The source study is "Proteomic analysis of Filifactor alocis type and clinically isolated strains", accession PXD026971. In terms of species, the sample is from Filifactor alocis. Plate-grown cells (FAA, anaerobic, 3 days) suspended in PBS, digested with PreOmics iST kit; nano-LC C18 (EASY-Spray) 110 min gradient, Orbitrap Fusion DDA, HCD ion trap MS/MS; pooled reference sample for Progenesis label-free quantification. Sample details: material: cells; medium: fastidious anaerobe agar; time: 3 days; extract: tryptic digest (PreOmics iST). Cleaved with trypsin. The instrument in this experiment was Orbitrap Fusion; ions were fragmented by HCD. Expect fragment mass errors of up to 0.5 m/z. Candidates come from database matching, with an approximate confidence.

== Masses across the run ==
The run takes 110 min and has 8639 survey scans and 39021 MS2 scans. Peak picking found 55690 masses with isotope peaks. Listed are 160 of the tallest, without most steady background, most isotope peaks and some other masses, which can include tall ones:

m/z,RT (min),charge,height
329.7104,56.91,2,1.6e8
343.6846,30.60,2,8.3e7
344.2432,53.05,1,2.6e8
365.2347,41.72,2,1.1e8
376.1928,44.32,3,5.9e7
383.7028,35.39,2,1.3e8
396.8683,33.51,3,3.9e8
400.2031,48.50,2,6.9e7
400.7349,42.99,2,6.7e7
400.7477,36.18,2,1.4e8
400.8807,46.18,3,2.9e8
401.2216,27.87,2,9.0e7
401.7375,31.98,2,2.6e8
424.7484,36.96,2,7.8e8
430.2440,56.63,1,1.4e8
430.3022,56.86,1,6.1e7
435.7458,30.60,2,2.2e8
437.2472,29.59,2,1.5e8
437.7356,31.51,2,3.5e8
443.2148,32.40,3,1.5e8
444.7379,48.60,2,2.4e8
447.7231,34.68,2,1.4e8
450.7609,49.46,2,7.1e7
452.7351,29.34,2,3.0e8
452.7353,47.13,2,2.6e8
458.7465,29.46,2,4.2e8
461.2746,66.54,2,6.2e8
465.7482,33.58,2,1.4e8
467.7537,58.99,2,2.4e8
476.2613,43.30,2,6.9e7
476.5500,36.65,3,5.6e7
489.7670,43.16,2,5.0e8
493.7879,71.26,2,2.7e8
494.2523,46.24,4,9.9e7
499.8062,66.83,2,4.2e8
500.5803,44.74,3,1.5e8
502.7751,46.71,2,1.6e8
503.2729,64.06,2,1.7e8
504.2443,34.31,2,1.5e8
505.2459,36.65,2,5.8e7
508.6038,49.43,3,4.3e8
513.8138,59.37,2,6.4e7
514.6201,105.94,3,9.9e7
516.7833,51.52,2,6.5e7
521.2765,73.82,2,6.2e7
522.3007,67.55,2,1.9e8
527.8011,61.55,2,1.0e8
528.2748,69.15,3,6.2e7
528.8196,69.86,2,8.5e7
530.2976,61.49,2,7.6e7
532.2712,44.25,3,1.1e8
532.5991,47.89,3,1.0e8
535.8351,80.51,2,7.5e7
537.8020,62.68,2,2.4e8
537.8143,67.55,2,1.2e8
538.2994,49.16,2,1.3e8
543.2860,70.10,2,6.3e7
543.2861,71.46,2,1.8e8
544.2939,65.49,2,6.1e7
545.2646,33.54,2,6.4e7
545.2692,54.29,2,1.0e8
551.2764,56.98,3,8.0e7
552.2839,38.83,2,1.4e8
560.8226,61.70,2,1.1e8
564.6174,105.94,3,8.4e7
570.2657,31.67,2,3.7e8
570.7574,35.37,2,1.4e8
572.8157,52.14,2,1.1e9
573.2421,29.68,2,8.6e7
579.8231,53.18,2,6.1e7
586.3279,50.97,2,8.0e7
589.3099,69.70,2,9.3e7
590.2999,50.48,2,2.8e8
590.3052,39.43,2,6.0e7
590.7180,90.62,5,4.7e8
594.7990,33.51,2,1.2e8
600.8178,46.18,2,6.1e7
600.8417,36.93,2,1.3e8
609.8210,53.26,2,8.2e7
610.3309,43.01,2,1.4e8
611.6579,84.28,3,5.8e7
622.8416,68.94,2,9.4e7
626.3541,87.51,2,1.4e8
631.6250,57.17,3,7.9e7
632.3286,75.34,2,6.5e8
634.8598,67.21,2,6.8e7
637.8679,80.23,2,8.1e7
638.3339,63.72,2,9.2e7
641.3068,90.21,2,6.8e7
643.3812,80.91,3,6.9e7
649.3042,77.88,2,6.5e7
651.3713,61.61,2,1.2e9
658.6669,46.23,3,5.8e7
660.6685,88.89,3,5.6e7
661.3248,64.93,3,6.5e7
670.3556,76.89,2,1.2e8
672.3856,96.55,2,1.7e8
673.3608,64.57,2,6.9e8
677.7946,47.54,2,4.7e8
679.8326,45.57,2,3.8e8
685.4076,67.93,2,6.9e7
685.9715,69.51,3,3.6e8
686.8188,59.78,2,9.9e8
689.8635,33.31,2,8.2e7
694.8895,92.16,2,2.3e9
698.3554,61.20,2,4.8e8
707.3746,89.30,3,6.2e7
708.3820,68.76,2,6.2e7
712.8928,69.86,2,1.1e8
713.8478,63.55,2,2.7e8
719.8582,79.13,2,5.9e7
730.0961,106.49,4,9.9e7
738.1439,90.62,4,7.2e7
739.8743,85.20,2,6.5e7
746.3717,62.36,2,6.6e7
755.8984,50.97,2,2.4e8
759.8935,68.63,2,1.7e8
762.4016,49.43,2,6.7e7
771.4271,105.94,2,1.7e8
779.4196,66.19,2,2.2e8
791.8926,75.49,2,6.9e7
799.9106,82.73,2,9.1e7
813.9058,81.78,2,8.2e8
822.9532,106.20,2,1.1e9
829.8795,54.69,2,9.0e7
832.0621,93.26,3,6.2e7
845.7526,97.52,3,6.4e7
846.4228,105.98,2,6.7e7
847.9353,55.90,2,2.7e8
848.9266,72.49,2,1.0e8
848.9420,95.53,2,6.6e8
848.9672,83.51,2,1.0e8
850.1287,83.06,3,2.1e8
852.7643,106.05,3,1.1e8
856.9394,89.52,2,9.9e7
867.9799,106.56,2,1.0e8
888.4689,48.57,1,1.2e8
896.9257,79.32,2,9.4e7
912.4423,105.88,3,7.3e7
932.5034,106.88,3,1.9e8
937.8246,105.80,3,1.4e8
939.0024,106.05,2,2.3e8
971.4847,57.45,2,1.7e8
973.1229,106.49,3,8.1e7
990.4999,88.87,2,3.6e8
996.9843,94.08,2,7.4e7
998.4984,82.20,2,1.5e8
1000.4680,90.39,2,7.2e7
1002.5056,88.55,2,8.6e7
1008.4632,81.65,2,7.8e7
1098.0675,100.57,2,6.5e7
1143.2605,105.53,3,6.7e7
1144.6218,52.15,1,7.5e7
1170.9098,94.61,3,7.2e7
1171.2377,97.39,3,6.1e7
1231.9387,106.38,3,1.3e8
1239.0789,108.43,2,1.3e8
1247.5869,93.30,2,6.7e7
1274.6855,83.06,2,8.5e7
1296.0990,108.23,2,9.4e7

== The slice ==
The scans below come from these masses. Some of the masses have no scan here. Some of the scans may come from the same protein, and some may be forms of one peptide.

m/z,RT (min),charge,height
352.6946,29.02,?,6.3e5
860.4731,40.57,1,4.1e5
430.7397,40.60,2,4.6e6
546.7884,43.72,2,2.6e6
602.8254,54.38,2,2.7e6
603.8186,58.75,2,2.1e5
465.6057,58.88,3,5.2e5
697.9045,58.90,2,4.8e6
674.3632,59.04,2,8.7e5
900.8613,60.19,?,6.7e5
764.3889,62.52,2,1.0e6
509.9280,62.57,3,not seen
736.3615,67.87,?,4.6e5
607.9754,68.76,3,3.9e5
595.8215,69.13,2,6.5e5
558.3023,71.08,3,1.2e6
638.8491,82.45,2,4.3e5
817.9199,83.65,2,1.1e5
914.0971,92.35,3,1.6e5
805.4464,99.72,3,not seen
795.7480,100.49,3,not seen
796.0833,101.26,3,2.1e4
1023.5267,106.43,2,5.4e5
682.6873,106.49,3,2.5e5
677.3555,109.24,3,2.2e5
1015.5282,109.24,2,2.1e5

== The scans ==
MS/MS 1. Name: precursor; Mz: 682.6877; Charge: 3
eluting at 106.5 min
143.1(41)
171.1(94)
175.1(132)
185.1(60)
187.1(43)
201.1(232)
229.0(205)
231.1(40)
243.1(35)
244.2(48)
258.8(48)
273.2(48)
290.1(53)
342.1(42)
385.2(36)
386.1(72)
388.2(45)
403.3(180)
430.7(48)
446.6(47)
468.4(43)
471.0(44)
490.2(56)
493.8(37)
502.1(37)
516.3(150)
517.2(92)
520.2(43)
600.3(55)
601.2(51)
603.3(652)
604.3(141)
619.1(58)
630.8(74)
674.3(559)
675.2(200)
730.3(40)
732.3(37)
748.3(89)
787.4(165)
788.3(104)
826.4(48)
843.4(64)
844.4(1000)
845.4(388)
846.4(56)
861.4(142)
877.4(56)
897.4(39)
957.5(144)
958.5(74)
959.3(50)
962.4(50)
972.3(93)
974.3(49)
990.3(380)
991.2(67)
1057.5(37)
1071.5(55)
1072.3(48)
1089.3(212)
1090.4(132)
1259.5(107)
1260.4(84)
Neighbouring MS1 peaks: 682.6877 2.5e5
Peaks accounted for:
175.1,y1
290.1,y2
403.3,y3
516.3,y4
258.8,y4++
603.3,y5
674.3,y6
787.4,y7
844.4,y8
957.5,y9
229.0,b2
342.1,b3
600.3,b5
861.4,b8
990.3,b9
1089.3,b10
1259.5,b12
386.1,y3-NH3
826.4,y8-H2O
972.3,b9-H2O
1071.5,b10-H2O
201.1,a2
604.3,y5 isotope
675.2,y6 isotope
845.4,y8 isotope
958.5,y9 isotope
991.2,b9 isotope
1090.4,b10 isotope
1260.4,b12 isotope
Top candidate: DLLEEM[Oxidation]GGEVIGLASIIDR
Probability: 99%

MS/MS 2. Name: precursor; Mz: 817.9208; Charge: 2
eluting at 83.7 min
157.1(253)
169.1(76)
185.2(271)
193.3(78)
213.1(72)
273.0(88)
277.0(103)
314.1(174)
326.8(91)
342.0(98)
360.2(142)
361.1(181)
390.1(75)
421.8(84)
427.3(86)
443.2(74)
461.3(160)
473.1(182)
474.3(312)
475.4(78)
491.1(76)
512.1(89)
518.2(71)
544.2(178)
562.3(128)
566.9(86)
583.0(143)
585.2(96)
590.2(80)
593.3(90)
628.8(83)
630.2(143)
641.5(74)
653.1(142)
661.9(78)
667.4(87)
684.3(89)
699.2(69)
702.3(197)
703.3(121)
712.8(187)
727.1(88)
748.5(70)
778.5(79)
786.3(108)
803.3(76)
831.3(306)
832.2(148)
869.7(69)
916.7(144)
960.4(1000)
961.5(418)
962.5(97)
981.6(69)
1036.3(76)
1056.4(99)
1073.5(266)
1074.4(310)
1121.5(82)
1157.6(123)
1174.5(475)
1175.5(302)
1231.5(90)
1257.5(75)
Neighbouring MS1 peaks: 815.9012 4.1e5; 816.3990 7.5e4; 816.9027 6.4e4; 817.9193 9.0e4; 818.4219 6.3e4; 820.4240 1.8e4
Peaks accounted for:
361.1,y3
474.3,y4
702.3,y6
831.3,y7
960.4,y8
1073.5,y9
1174.5,y10
185.2,b2
314.1,b3
461.3,b4
562.3,b5
684.3,y6-H2O
1157.6,y10-NH3
443.2,b4-H2O
544.2,b5-H2O
786.3,b7-H2O
1257.5,b11-NH3
157.1,a2 or y1-H2O
475.4,y4 isotope
832.2,y7 isotope
961.5,y8 isotope
1175.5,y10 isotope
Top candidate: ALEM[Oxidation]TIEELDLSVR
Probability: 99%

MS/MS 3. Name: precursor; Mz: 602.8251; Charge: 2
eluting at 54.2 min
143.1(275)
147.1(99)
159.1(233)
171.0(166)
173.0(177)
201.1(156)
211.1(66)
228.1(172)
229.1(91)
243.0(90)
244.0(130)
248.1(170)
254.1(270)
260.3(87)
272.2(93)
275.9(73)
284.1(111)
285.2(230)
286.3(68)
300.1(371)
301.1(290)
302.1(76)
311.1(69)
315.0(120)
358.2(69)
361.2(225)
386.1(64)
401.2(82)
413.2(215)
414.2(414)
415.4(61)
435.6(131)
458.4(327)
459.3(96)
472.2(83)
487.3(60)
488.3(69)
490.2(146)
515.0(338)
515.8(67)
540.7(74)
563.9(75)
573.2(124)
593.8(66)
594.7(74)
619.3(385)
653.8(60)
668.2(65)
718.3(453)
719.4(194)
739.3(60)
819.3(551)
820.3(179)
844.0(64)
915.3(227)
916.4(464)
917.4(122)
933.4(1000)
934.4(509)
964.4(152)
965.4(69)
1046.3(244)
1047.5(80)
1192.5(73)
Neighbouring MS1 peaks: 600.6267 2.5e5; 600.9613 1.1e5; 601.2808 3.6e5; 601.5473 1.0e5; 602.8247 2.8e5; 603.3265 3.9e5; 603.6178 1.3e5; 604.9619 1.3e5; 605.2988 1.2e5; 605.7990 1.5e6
Peaks accounted for:
147.1,y1
248.1,y2
361.2,y3
490.2,y4
619.3,y5
718.3,y6
819.3,y7
933.4,y8
159.1,b2
272.2,b3
386.1,b4
487.3,b5
472.2,y4-H2O
401.2,y7-H2O++
916.4,y8-NH3
254.1,b3-H2O
244.0,a3
358.2,a4
593.8,parent-H2O++
719.4,y6 isotope
820.3,y7 isotope
917.4,y8-NH3 isotope
934.4,y8 isotope
Top candidate: ASINTVEELTK
Probability: 99%

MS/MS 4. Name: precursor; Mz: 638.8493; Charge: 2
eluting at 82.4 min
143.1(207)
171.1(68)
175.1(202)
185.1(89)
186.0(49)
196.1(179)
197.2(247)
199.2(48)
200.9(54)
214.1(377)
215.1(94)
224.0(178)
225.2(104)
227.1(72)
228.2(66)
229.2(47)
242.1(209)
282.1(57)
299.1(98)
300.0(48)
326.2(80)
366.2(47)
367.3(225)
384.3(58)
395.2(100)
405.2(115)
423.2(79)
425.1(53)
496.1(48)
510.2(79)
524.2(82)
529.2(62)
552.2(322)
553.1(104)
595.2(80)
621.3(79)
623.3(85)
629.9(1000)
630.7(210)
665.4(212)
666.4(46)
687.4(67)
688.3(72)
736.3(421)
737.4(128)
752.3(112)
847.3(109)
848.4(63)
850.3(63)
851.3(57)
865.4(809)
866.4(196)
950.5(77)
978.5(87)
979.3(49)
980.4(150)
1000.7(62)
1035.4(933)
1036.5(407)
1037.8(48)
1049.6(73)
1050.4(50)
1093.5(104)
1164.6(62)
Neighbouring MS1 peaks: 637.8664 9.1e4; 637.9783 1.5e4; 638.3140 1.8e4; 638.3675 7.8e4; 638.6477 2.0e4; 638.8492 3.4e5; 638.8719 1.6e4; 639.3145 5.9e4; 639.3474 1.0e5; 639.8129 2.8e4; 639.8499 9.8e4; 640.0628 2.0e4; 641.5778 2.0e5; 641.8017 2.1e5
Peaks accounted for:
175.1,y1
405.2,y3
552.2,y4
665.4,y5
736.3,y6
865.4,y7
978.5,y8
1035.4,y9
242.1,b2
299.1,b3
847.3,y7-H2O
224.0,b2-H2O
282.1,b3-NH3
395.2,b4-NH3
524.2,b5-NH3
595.2,b6-NH3
214.1,a2
384.3,a4
629.9,parent-H2O++
553.1,y4 isotope
666.4,y5 isotope
737.4,y6 isotope
866.4,y7 isotope
979.3,y8 isotope
1036.5,y9 isotope
Top candidate: QLGIEAIFTER
Probability: 99%

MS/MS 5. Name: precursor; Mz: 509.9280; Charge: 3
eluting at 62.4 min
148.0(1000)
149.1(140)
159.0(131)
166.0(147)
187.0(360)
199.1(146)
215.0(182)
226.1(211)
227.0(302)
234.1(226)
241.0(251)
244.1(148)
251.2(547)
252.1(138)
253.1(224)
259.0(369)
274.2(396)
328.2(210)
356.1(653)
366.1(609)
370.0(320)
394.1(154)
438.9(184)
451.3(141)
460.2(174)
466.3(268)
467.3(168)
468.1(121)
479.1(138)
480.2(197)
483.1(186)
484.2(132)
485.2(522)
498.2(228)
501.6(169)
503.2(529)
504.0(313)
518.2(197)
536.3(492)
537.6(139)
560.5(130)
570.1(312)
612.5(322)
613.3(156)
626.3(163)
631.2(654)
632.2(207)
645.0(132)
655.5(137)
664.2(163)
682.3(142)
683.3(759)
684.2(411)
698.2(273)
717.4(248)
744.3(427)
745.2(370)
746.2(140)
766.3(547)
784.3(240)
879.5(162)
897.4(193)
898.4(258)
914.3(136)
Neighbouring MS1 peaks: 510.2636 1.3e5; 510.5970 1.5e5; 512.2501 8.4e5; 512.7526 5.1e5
Peaks accounted for:
148.0,y1
503.2,y4
631.2,y5
744.3,y6
251.2,b2
366.1,b3
479.1,b4
536.3,b5
683.3,b6
784.3,b7
897.4,b8
626.3,b11++
518.2,b5-H2O
879.5,b8-H2O
632.2,y5 isotope
684.2,b6 isotope
Top candidate: LHDLGFTLKPEEE
Probability: 99%

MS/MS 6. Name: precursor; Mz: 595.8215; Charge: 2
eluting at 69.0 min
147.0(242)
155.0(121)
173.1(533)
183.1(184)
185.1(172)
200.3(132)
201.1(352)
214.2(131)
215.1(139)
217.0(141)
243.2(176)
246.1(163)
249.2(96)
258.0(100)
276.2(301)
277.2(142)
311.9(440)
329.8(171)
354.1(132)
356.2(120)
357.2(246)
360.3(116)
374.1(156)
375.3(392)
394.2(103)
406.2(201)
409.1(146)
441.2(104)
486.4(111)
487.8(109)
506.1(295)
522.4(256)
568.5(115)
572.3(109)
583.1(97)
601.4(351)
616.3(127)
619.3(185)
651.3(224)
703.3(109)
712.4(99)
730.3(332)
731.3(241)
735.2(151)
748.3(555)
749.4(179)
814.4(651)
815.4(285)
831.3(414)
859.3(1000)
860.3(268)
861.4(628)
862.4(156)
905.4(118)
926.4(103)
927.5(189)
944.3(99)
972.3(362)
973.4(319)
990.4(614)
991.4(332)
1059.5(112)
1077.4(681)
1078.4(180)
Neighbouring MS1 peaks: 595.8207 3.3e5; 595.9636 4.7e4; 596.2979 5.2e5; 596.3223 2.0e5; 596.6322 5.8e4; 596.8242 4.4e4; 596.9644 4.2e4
Peaks accounted for:
147.0,y1
276.2,y2
375.3,y3
506.1,y4
619.3,y5
748.3,y6
861.4,y7
990.4,y8
1077.4,y9
201.1,b2
572.3,b5
258.0,y2-H2O
357.2,y3-H2O
1059.5,y9-H2O
183.1,b2-H2O
311.9,b3-H2O
173.1,a2
749.4,y6 isotope
862.4,y7 isotope
991.4,y8 isotope
1078.4,y9 isotope
Top candidate: LSEIELMVEK
Probability: 99%

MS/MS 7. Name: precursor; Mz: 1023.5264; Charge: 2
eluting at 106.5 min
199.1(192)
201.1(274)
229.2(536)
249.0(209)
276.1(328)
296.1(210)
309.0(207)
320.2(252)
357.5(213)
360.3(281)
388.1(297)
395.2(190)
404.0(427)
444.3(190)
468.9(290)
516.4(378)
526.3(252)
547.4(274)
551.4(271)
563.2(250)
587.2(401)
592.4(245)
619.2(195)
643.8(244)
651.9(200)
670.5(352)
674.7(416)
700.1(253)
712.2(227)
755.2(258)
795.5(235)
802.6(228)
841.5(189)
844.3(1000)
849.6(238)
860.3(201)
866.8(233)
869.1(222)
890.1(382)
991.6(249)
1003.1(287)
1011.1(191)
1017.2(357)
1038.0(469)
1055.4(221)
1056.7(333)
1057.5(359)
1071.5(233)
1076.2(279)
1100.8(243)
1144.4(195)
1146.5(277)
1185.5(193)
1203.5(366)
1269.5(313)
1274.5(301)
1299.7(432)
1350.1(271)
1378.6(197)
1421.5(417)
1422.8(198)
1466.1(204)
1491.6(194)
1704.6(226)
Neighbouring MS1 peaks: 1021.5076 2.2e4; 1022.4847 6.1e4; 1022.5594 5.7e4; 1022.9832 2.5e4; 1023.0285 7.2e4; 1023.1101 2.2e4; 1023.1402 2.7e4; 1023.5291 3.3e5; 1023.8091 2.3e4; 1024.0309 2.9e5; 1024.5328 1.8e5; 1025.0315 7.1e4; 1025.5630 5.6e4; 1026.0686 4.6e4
Same neutral mass as scan 1, at another charge and at about the same time. Recurring here: that scan's b2, y4, y6 and y8.
Peaks accounted for:
516.4,y4
674.7,y6
844.3,y8
1056.7,y10
1299.7,y13
229.2,b2
1071.5,b10-H2O
201.1,a2
Top candidate: DLLEEM[Oxidation]GGEVIGLASIIDR
Probability: 90%

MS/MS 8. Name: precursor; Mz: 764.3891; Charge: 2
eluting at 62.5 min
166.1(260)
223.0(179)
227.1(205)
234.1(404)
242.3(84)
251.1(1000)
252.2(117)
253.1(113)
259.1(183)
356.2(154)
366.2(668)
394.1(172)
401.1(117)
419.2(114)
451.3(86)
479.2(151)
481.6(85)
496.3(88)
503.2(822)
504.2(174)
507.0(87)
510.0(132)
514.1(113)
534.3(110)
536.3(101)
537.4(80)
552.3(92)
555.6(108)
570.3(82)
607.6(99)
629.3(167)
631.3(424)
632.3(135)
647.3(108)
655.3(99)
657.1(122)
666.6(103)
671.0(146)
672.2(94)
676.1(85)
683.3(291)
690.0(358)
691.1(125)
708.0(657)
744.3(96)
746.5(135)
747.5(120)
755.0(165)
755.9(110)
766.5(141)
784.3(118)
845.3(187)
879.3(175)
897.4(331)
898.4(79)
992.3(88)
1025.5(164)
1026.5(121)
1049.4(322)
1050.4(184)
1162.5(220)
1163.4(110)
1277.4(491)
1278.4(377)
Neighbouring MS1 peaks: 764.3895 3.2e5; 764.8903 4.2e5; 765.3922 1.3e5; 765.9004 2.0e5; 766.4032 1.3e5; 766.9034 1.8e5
Same neutral mass as scan 5, at another charge and at about the same time. Recurring here: scan 5's b4, b5, b6, b7, b8, y4, y5 and y6.
Peaks accounted for:
503.2,y4
631.3,y5
744.3,y6
845.3,y7
992.3,y8
1049.4,y9
1162.5,y10
1277.4,y11
708.0,y12++
251.1,b2
366.2,b3
479.2,b4
536.3,b5
683.3,b6
784.3,b7
897.4,b8
1025.5,b9
879.3,b8-H2O
223.0,a2
451.3,a4
504.2,y4 isotope
632.3,y5 isotope
898.4,b8 isotope
1026.5,b9 isotope
1050.4,y9 isotope
1163.4,y10 isotope
1278.4,y11 isotope
Top candidate: LHDLGFTLKPEEE
Probability: 99%

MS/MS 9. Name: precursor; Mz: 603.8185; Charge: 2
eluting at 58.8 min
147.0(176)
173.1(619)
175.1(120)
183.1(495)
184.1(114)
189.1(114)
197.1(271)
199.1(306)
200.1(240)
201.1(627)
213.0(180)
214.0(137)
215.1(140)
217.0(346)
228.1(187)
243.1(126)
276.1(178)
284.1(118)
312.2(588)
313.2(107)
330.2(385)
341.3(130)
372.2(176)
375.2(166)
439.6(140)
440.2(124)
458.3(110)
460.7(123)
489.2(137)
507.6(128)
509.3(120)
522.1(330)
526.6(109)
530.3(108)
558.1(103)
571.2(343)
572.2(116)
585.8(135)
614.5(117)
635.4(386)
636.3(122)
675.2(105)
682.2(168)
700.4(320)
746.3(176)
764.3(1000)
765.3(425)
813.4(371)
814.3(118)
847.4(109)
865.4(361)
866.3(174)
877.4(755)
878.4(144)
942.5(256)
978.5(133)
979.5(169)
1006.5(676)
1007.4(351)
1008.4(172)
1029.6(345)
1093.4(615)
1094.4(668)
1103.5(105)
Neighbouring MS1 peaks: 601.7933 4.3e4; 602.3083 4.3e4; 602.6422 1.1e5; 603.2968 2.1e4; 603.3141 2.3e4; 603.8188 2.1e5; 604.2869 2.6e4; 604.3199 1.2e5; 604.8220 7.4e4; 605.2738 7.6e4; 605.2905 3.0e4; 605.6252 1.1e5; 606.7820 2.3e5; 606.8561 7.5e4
Compared with scan 6, this peptide measures about 15.99 Da heavier. The peaks in common include that scan's b2, y1, y2 and y3. Moved by the same mass: that scan's y4 to 522.1, y5 to 635.4, y6 to 764.3, y7 to 877.4, y8 to 1006.5.
Peaks accounted for:
147.0,y1
276.1,y2
375.2,y3
522.1,y4
635.4,y5
764.3,y6
877.4,y7
1006.5,y8
1093.4,y9
201.1,b2
330.2,b3
746.3,y6-H2O
183.1,b2-H2O
312.2,b3-H2O
173.1,a2
636.3,y5 isotope
765.3,y6 isotope
878.4,y7 isotope
1007.4,y8 isotope
Top candidate: LSEIELM[Oxidation]VEK
Probability: 99%

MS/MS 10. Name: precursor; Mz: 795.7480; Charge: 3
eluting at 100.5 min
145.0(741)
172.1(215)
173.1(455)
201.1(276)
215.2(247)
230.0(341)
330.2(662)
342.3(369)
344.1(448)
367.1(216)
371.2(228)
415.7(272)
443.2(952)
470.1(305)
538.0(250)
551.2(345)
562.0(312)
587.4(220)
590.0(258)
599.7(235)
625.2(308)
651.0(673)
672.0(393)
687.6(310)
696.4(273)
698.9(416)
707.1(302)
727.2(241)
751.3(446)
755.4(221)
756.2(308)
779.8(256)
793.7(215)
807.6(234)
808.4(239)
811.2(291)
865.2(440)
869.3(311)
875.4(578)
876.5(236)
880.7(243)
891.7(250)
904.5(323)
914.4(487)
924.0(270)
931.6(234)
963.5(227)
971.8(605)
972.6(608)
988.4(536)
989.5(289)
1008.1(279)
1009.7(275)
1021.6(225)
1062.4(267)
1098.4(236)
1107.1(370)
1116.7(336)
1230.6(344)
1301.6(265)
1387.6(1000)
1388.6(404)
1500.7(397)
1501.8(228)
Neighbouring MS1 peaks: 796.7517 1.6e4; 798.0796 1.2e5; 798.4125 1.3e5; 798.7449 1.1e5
Peaks accounted for:
625.2,y5
875.4,y7
988.4,y8
1116.7,y9
651.0,y11++
1387.6,y12
1500.7,y13
751.3,y13++
807.6,y14++
865.2,y15++
914.4,y16++
971.8,y17++
1021.6,y18++
1107.1,y20++
173.1,b2
230.0,b3
344.1,b4
443.2,b5
756.2,b15++
1062.4,b20++
145.0,a2
963.5,y17-NH3++ or y17-H2O++
876.5,y7 isotope
989.5,y8 isotope
1388.6,y12 isotope
1501.8,y13 isotope
Top candidate: TAGNVDVDIISAIQLHIDTFDK
Probability: 99%

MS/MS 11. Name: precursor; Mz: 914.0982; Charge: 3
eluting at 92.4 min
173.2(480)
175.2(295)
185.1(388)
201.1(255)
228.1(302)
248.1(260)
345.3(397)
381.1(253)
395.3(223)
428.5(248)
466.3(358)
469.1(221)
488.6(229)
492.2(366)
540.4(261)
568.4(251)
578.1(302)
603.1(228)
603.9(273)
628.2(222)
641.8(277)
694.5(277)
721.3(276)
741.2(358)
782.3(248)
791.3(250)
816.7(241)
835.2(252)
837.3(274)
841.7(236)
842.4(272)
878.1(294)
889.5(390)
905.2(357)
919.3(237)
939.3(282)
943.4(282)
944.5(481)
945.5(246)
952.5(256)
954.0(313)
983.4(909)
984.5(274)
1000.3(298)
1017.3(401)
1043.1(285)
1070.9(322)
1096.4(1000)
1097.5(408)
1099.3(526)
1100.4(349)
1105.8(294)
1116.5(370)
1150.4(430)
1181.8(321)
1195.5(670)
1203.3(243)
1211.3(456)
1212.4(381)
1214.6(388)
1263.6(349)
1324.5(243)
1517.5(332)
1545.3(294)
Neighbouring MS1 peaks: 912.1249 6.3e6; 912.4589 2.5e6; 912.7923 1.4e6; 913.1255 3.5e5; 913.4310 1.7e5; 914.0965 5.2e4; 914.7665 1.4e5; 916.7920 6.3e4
Peaks accounted for: nothing assigned
Top candidate: unassigned

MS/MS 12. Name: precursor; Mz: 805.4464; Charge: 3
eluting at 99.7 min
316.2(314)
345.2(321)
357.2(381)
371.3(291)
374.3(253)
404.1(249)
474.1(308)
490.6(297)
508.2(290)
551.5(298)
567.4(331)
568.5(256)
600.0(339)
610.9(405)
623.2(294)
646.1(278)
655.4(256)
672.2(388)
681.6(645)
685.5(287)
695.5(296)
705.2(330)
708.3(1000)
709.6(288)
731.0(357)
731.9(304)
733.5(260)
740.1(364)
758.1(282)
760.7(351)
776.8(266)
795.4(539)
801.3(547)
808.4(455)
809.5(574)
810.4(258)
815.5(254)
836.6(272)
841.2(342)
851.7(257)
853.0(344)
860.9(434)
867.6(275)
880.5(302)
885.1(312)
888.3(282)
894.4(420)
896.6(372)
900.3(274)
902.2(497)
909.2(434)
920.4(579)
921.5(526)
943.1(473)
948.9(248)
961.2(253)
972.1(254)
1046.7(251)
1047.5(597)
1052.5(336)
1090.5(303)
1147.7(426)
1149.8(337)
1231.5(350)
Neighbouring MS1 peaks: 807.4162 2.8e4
Peaks accounted for:
345.2,y3
474.1,y4
708.3,y6
404.1,y7++
920.4,y8
1090.5,y10
1147.7,y11
760.7,y15++
1149.8,y22++
357.2,b3
795.4,b7
894.4,b8
551.5,b11-H2O++
Top candidate: DLKPDLLVGPAM[Oxidation]GGIIVAYELGR at M+1
Probability: 98%

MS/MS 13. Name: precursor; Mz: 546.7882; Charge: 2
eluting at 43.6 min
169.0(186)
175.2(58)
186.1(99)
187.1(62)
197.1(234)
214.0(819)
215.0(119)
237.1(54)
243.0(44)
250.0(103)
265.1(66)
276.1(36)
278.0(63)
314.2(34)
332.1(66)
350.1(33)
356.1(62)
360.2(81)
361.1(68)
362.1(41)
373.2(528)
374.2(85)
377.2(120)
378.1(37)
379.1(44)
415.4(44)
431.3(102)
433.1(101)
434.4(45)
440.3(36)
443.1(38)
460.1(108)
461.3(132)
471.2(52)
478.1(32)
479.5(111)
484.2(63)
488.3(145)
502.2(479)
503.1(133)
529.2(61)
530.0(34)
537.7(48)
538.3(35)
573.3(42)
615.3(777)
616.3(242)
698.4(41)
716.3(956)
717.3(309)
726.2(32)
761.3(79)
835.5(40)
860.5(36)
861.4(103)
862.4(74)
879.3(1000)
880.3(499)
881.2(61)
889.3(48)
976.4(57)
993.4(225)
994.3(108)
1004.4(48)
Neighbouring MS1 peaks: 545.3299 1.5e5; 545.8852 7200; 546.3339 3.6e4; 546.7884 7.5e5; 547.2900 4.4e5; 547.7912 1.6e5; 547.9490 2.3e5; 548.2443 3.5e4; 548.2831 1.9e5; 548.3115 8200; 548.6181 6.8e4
Peaks accounted for:
175.2,y1
276.1,y2
373.2,y3
502.2,y4
615.3,y5
716.3,y6
879.3,y7
440.3,y7++
993.4,y8
214.0,b2
377.2,b3
478.1,b4
356.1,y3-NH3
484.2,y4-H2O
698.4,y6-H2O
861.4,y7-H2O
431.3,y7-H2O++
976.4,y8-NH3
488.3,y8-H2O++
197.1,b2-NH3
360.2,b3-NH3
460.1,b4-H2O
461.3,b4-NH3
573.3,b5-H2O
186.1,a2
374.2,y3 isotope
378.1,b3 isotope
503.1,y4 isotope
616.3,y5 isotope
717.3,y6 isotope
880.3,y7 isotope
994.3,y8 isotope
Top candidate: VNYTIEPTR
Probability: 99%

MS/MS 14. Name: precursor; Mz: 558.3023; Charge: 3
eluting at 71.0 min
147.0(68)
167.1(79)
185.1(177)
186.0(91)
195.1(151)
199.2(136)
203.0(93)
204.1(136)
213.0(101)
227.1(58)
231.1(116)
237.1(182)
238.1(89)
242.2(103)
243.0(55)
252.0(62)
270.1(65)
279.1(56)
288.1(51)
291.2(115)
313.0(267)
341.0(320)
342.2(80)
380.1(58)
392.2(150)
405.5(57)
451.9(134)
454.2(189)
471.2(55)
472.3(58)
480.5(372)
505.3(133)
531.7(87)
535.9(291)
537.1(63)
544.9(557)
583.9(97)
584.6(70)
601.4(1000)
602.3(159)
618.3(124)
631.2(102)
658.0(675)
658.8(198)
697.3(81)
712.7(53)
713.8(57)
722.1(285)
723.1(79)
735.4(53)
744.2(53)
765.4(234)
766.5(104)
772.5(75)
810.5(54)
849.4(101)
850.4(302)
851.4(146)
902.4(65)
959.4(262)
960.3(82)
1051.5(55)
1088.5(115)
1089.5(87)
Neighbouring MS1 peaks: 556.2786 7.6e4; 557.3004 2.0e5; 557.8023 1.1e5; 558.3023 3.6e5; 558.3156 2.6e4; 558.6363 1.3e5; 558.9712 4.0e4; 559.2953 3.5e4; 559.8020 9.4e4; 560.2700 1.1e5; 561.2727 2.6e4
Peaks accounted for:
147.0,y1
204.1,y2
291.2,y3
392.2,y4
505.3,y5
618.3,y6
765.4,y7
902.4,y8
451.9,y8++
959.4,y9
480.5,y9++
1088.5,y10
544.9,y10++
601.4,y11++
658.0,y12++
722.1,y14++
772.5,y15++
231.1,b2
288.1,b3
472.3,b5
735.4,b14++
471.2,y9-H2O++
535.9,y10-H2O++
213.0,b2-H2O
270.1,b3-H2O
341.0,b4-H2O
454.2,b5-H2O
203.0,a2
766.5,y7 isotope
960.3,y9 isotope
1089.5,y10 isotope
Top candidate: ETGALLEGHFLLTSGK
Probability: 99%

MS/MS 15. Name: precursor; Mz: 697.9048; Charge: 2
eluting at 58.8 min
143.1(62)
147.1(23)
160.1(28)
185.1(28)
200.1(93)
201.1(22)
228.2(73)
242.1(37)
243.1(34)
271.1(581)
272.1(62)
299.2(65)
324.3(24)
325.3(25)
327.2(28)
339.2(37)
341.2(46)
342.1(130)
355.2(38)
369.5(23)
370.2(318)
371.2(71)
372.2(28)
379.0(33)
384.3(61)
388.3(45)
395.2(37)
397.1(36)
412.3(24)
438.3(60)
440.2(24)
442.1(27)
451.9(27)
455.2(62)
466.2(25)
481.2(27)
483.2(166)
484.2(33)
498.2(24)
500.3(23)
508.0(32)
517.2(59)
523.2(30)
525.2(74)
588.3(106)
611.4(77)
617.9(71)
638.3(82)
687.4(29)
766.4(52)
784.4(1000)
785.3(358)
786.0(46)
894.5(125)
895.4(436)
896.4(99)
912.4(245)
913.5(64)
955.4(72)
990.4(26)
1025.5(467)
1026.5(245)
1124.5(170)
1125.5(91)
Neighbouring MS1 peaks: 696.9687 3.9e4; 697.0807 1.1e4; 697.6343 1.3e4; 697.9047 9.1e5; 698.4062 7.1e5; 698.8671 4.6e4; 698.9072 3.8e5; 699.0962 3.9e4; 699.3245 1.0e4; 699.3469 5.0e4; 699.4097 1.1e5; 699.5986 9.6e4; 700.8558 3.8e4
Peaks accounted for:
147.1,y1
388.3,y3
517.2,y4
588.3,y5
687.4,y6
784.4,y7
912.4,y8
1025.5,y9
1124.5,y10
143.1,b2
271.1,b3
370.2,b4
483.2,b5
611.4,b6
242.1,y2-H2O
766.4,y7-H2O
894.5,y8-H2O
895.4,y8-NH3
466.2,b5-NH3
990.4,b10-NH3
342.1,a4
455.2,a5
484.2,b5 isotope
785.3,y7 isotope
896.4,y8-NH3 isotope
913.5,y8 isotope
1026.5,y9 isotope
1125.5,y10 isotope
Top candidate: AAQVLQPVAEQLK
Probability: 99%

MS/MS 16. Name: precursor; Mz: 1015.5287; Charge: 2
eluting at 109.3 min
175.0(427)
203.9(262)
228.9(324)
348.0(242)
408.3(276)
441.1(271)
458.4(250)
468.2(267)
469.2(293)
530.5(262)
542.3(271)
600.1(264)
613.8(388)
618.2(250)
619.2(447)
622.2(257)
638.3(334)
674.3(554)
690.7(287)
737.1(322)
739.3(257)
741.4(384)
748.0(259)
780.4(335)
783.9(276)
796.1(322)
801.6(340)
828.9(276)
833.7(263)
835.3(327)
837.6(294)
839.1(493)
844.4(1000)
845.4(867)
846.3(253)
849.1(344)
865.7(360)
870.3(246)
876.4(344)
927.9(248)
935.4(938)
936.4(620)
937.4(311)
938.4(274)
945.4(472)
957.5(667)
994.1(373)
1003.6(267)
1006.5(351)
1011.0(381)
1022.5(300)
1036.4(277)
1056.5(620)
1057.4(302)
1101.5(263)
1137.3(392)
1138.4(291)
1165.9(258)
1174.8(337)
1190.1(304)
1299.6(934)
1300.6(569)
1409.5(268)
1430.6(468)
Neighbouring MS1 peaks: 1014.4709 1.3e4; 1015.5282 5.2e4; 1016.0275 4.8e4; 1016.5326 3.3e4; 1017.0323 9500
Relative to scan 7, this peptide measures about 16.00 Da lighter. The peaks in common include that scan's b2, y6, y8, y10 and y13.
Peaks accounted for:
175.0,y1
674.3,y6
844.4,y8
957.5,y9
1056.5,y10
1299.6,y13
1430.6,y14
780.4,y15++
228.9,b2
600.1,b5
1409.5,b14-H2O
1006.5,parent-H2O++
1057.4,y10 isotope
1300.6,y13 isotope
Top candidate: DLLEEMGGEVIGLASIIDR
Probability: 99%

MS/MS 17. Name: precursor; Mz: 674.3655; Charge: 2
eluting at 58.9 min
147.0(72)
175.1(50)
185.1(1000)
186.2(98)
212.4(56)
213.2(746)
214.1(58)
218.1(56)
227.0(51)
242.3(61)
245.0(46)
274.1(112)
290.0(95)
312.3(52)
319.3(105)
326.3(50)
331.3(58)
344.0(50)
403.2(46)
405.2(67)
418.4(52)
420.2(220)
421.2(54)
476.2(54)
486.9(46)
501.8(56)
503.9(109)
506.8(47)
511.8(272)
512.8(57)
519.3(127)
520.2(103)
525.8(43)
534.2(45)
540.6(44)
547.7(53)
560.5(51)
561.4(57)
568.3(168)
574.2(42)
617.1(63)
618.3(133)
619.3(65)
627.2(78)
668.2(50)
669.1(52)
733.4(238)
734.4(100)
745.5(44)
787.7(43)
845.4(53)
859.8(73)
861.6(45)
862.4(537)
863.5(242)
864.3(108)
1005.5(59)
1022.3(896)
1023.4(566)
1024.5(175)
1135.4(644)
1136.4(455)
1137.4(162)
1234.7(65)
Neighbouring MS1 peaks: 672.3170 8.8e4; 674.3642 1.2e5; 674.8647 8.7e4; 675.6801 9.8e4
Peaks accounted for:
147.0,y1
218.1,y2
319.3,y3
420.2,y4
519.3,y5
618.3,y6
733.4,y7
862.4,y8
1022.3,y9
511.8,y9++
1135.4,y10
568.3,y10++
1234.7,y11
213.2,b2
326.3,b3
403.2,y4-NH3
845.4,y8-NH3
185.1,a2
421.2,y4 isotope
619.3,y6 isotope
734.4,y7 isotope
863.5,y8 isotope
1023.4,y9 isotope
1136.4,y10 isotope
Top candidate: IVIC[Carbamidomethyl]EDVVTTAK
Probability: 99%

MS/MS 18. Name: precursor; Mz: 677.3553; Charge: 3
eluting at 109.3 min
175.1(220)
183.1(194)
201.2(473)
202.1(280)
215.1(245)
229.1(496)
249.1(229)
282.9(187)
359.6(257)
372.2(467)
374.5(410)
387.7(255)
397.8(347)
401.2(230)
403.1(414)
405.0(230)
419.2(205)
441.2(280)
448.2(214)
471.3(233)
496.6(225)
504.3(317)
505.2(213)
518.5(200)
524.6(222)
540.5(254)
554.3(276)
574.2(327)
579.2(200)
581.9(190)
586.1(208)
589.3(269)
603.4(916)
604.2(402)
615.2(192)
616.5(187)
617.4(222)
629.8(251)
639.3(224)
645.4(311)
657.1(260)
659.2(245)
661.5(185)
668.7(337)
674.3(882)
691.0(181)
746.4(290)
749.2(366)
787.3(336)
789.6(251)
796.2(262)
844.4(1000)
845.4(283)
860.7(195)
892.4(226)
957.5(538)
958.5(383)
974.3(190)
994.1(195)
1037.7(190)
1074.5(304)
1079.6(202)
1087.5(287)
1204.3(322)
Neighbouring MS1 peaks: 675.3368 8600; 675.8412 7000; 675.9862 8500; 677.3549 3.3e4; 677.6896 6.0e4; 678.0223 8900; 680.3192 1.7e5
The same neutral mass as scan 16, at another charge and at about the same time. The peaks in common include scan 16's b2, y1, y6, y8 and y9.
Peaks accounted for:
175.1,y1
403.1,y3
603.4,y5
674.3,y6
787.3,y7
844.4,y8
957.5,y9
229.1,b2
471.3,b4
974.3,b9
749.2,b15-H2O++
201.2,a2
604.2,y5 isotope
958.5,y9 isotope
Top candidate: DLLEEMGGEVIGLASIIDR
Probability: 99%

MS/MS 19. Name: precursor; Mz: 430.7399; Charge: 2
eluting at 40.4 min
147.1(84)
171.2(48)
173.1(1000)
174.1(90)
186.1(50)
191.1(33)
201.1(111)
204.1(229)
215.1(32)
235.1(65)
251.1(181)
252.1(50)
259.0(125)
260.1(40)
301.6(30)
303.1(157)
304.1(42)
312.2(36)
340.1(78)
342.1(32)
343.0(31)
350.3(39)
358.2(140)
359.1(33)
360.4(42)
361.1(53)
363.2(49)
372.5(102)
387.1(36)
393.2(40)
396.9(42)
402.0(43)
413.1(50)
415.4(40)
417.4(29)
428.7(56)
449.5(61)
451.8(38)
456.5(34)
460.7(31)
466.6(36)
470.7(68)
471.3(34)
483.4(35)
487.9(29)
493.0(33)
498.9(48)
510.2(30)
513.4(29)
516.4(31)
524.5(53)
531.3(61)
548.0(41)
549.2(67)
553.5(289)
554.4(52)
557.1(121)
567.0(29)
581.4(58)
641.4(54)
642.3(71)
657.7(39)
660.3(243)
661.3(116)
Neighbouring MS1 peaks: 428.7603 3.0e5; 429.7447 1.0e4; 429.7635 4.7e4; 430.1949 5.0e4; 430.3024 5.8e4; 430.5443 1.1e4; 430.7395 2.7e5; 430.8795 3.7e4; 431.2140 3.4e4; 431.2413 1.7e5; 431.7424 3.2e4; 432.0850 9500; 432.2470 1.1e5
Peaks accounted for:
147.1,y1
204.1,y2
303.1,y3
531.3,y5
660.3,y6
201.1,b2
186.1,y2-H2O
642.3,y6-H2O
312.2,b3-H2O
173.1,a2
661.3,y6 isotope
Top candidate: SLEEVVGK
Probability: 99%

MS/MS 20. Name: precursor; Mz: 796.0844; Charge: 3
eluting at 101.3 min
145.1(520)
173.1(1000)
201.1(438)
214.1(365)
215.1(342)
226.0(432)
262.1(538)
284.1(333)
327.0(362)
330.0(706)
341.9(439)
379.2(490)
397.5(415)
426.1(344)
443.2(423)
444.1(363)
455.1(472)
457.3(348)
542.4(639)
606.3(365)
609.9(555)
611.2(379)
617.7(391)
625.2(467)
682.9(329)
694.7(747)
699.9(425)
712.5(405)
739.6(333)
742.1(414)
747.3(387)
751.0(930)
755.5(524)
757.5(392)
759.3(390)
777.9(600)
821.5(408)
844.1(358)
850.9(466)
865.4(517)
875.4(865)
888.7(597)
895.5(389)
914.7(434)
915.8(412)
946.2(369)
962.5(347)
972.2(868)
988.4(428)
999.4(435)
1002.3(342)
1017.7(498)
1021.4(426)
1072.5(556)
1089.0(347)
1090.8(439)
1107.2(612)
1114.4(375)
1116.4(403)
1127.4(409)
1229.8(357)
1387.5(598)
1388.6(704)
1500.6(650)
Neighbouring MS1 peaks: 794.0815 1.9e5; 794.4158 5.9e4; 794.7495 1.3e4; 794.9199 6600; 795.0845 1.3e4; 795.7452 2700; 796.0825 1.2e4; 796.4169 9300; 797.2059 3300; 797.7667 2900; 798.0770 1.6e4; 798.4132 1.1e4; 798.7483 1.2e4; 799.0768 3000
Peaks accounted for:
262.1,y2
625.2,y5
875.4,y7
988.4,y8
1116.4,y9
1229.8,y10
1387.5,y12
694.7,y12++
1500.6,y13
751.0,y13++
865.4,y15++
914.7,y16++
972.2,y17++
1021.4,y18++
1107.2,y20++
173.1,b2
443.2,b5
145.1,a2
Top candidate: TAGNVDVDIISAIQLHIDTFDK at M+1
Probability: 99%

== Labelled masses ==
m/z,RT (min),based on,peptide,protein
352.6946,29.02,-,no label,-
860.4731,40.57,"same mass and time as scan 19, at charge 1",SLEEVVGK,rpoA
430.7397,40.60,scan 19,SLEEVVGK,rpoA
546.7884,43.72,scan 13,VNYTIEPTR,rpoA
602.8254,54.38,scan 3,ASINTVEELTK,rpoA
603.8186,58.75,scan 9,LSEIELM[Oxidation]VEK,rpoA
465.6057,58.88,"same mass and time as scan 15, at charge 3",AAQVLQPVAEQLK,pyrE
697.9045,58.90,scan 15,AAQVLQPVAEQLK,pyrE
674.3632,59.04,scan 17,IVIC[Carbamidomethyl]EDVVTTAK,pyrE
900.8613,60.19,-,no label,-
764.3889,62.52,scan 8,LHDLGFTLKPEEE,rpoA
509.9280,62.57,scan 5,LHDLGFTLKPEEE,rpoA
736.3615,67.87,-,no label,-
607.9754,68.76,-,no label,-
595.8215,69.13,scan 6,LSEIELMVEK,rpoA
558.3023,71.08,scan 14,ETGALLEGHFLLTSGK,pyrE
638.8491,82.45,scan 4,QLGIEAIFTER,pyrE
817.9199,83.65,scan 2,ALEM[Oxidation]TIEELDLSVR,rpoA
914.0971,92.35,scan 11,no label,-
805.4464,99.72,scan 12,DLKPDLLVGPAM[Oxidation]GGIIVAYELGR at M+1,pyrE
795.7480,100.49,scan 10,TAGNVDVDIISAIQLHIDTFDK,pyrE
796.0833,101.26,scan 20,TAGNVDVDIISAIQLHIDTFDK at M+1,pyrE
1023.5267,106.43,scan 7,DLLEEM[Oxidation]GGEVIGLASIIDR,pyrE
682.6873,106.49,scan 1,DLLEEM[Oxidation]GGEVIGLASIIDR,pyrE
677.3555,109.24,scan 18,DLLEEMGGEVIGLASIIDR,pyrE
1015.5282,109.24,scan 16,DLLEEMGGEVIGLASIIDR,pyrE

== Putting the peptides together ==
- Scans 1, 4, 7, 10, 12, 14, 15, 16, 17, 18 and 20: 7 peptides of Orotate phosphoribosyltransferase (pyrE, D6GQ11). These scans cover residues 12-27, 45-91, 110-121 and 128-168 of its 189 residues.
- Scans 2, 3, 5, 6, 8, 9, 13 and 19: 6 peptides of DNA-directed RNA polymerase subunit alpha (rpoA, D6GQ45). These scans cover residues 176-184, 231-240, 248-261, 269-279 and 295-315 of its 315 residues.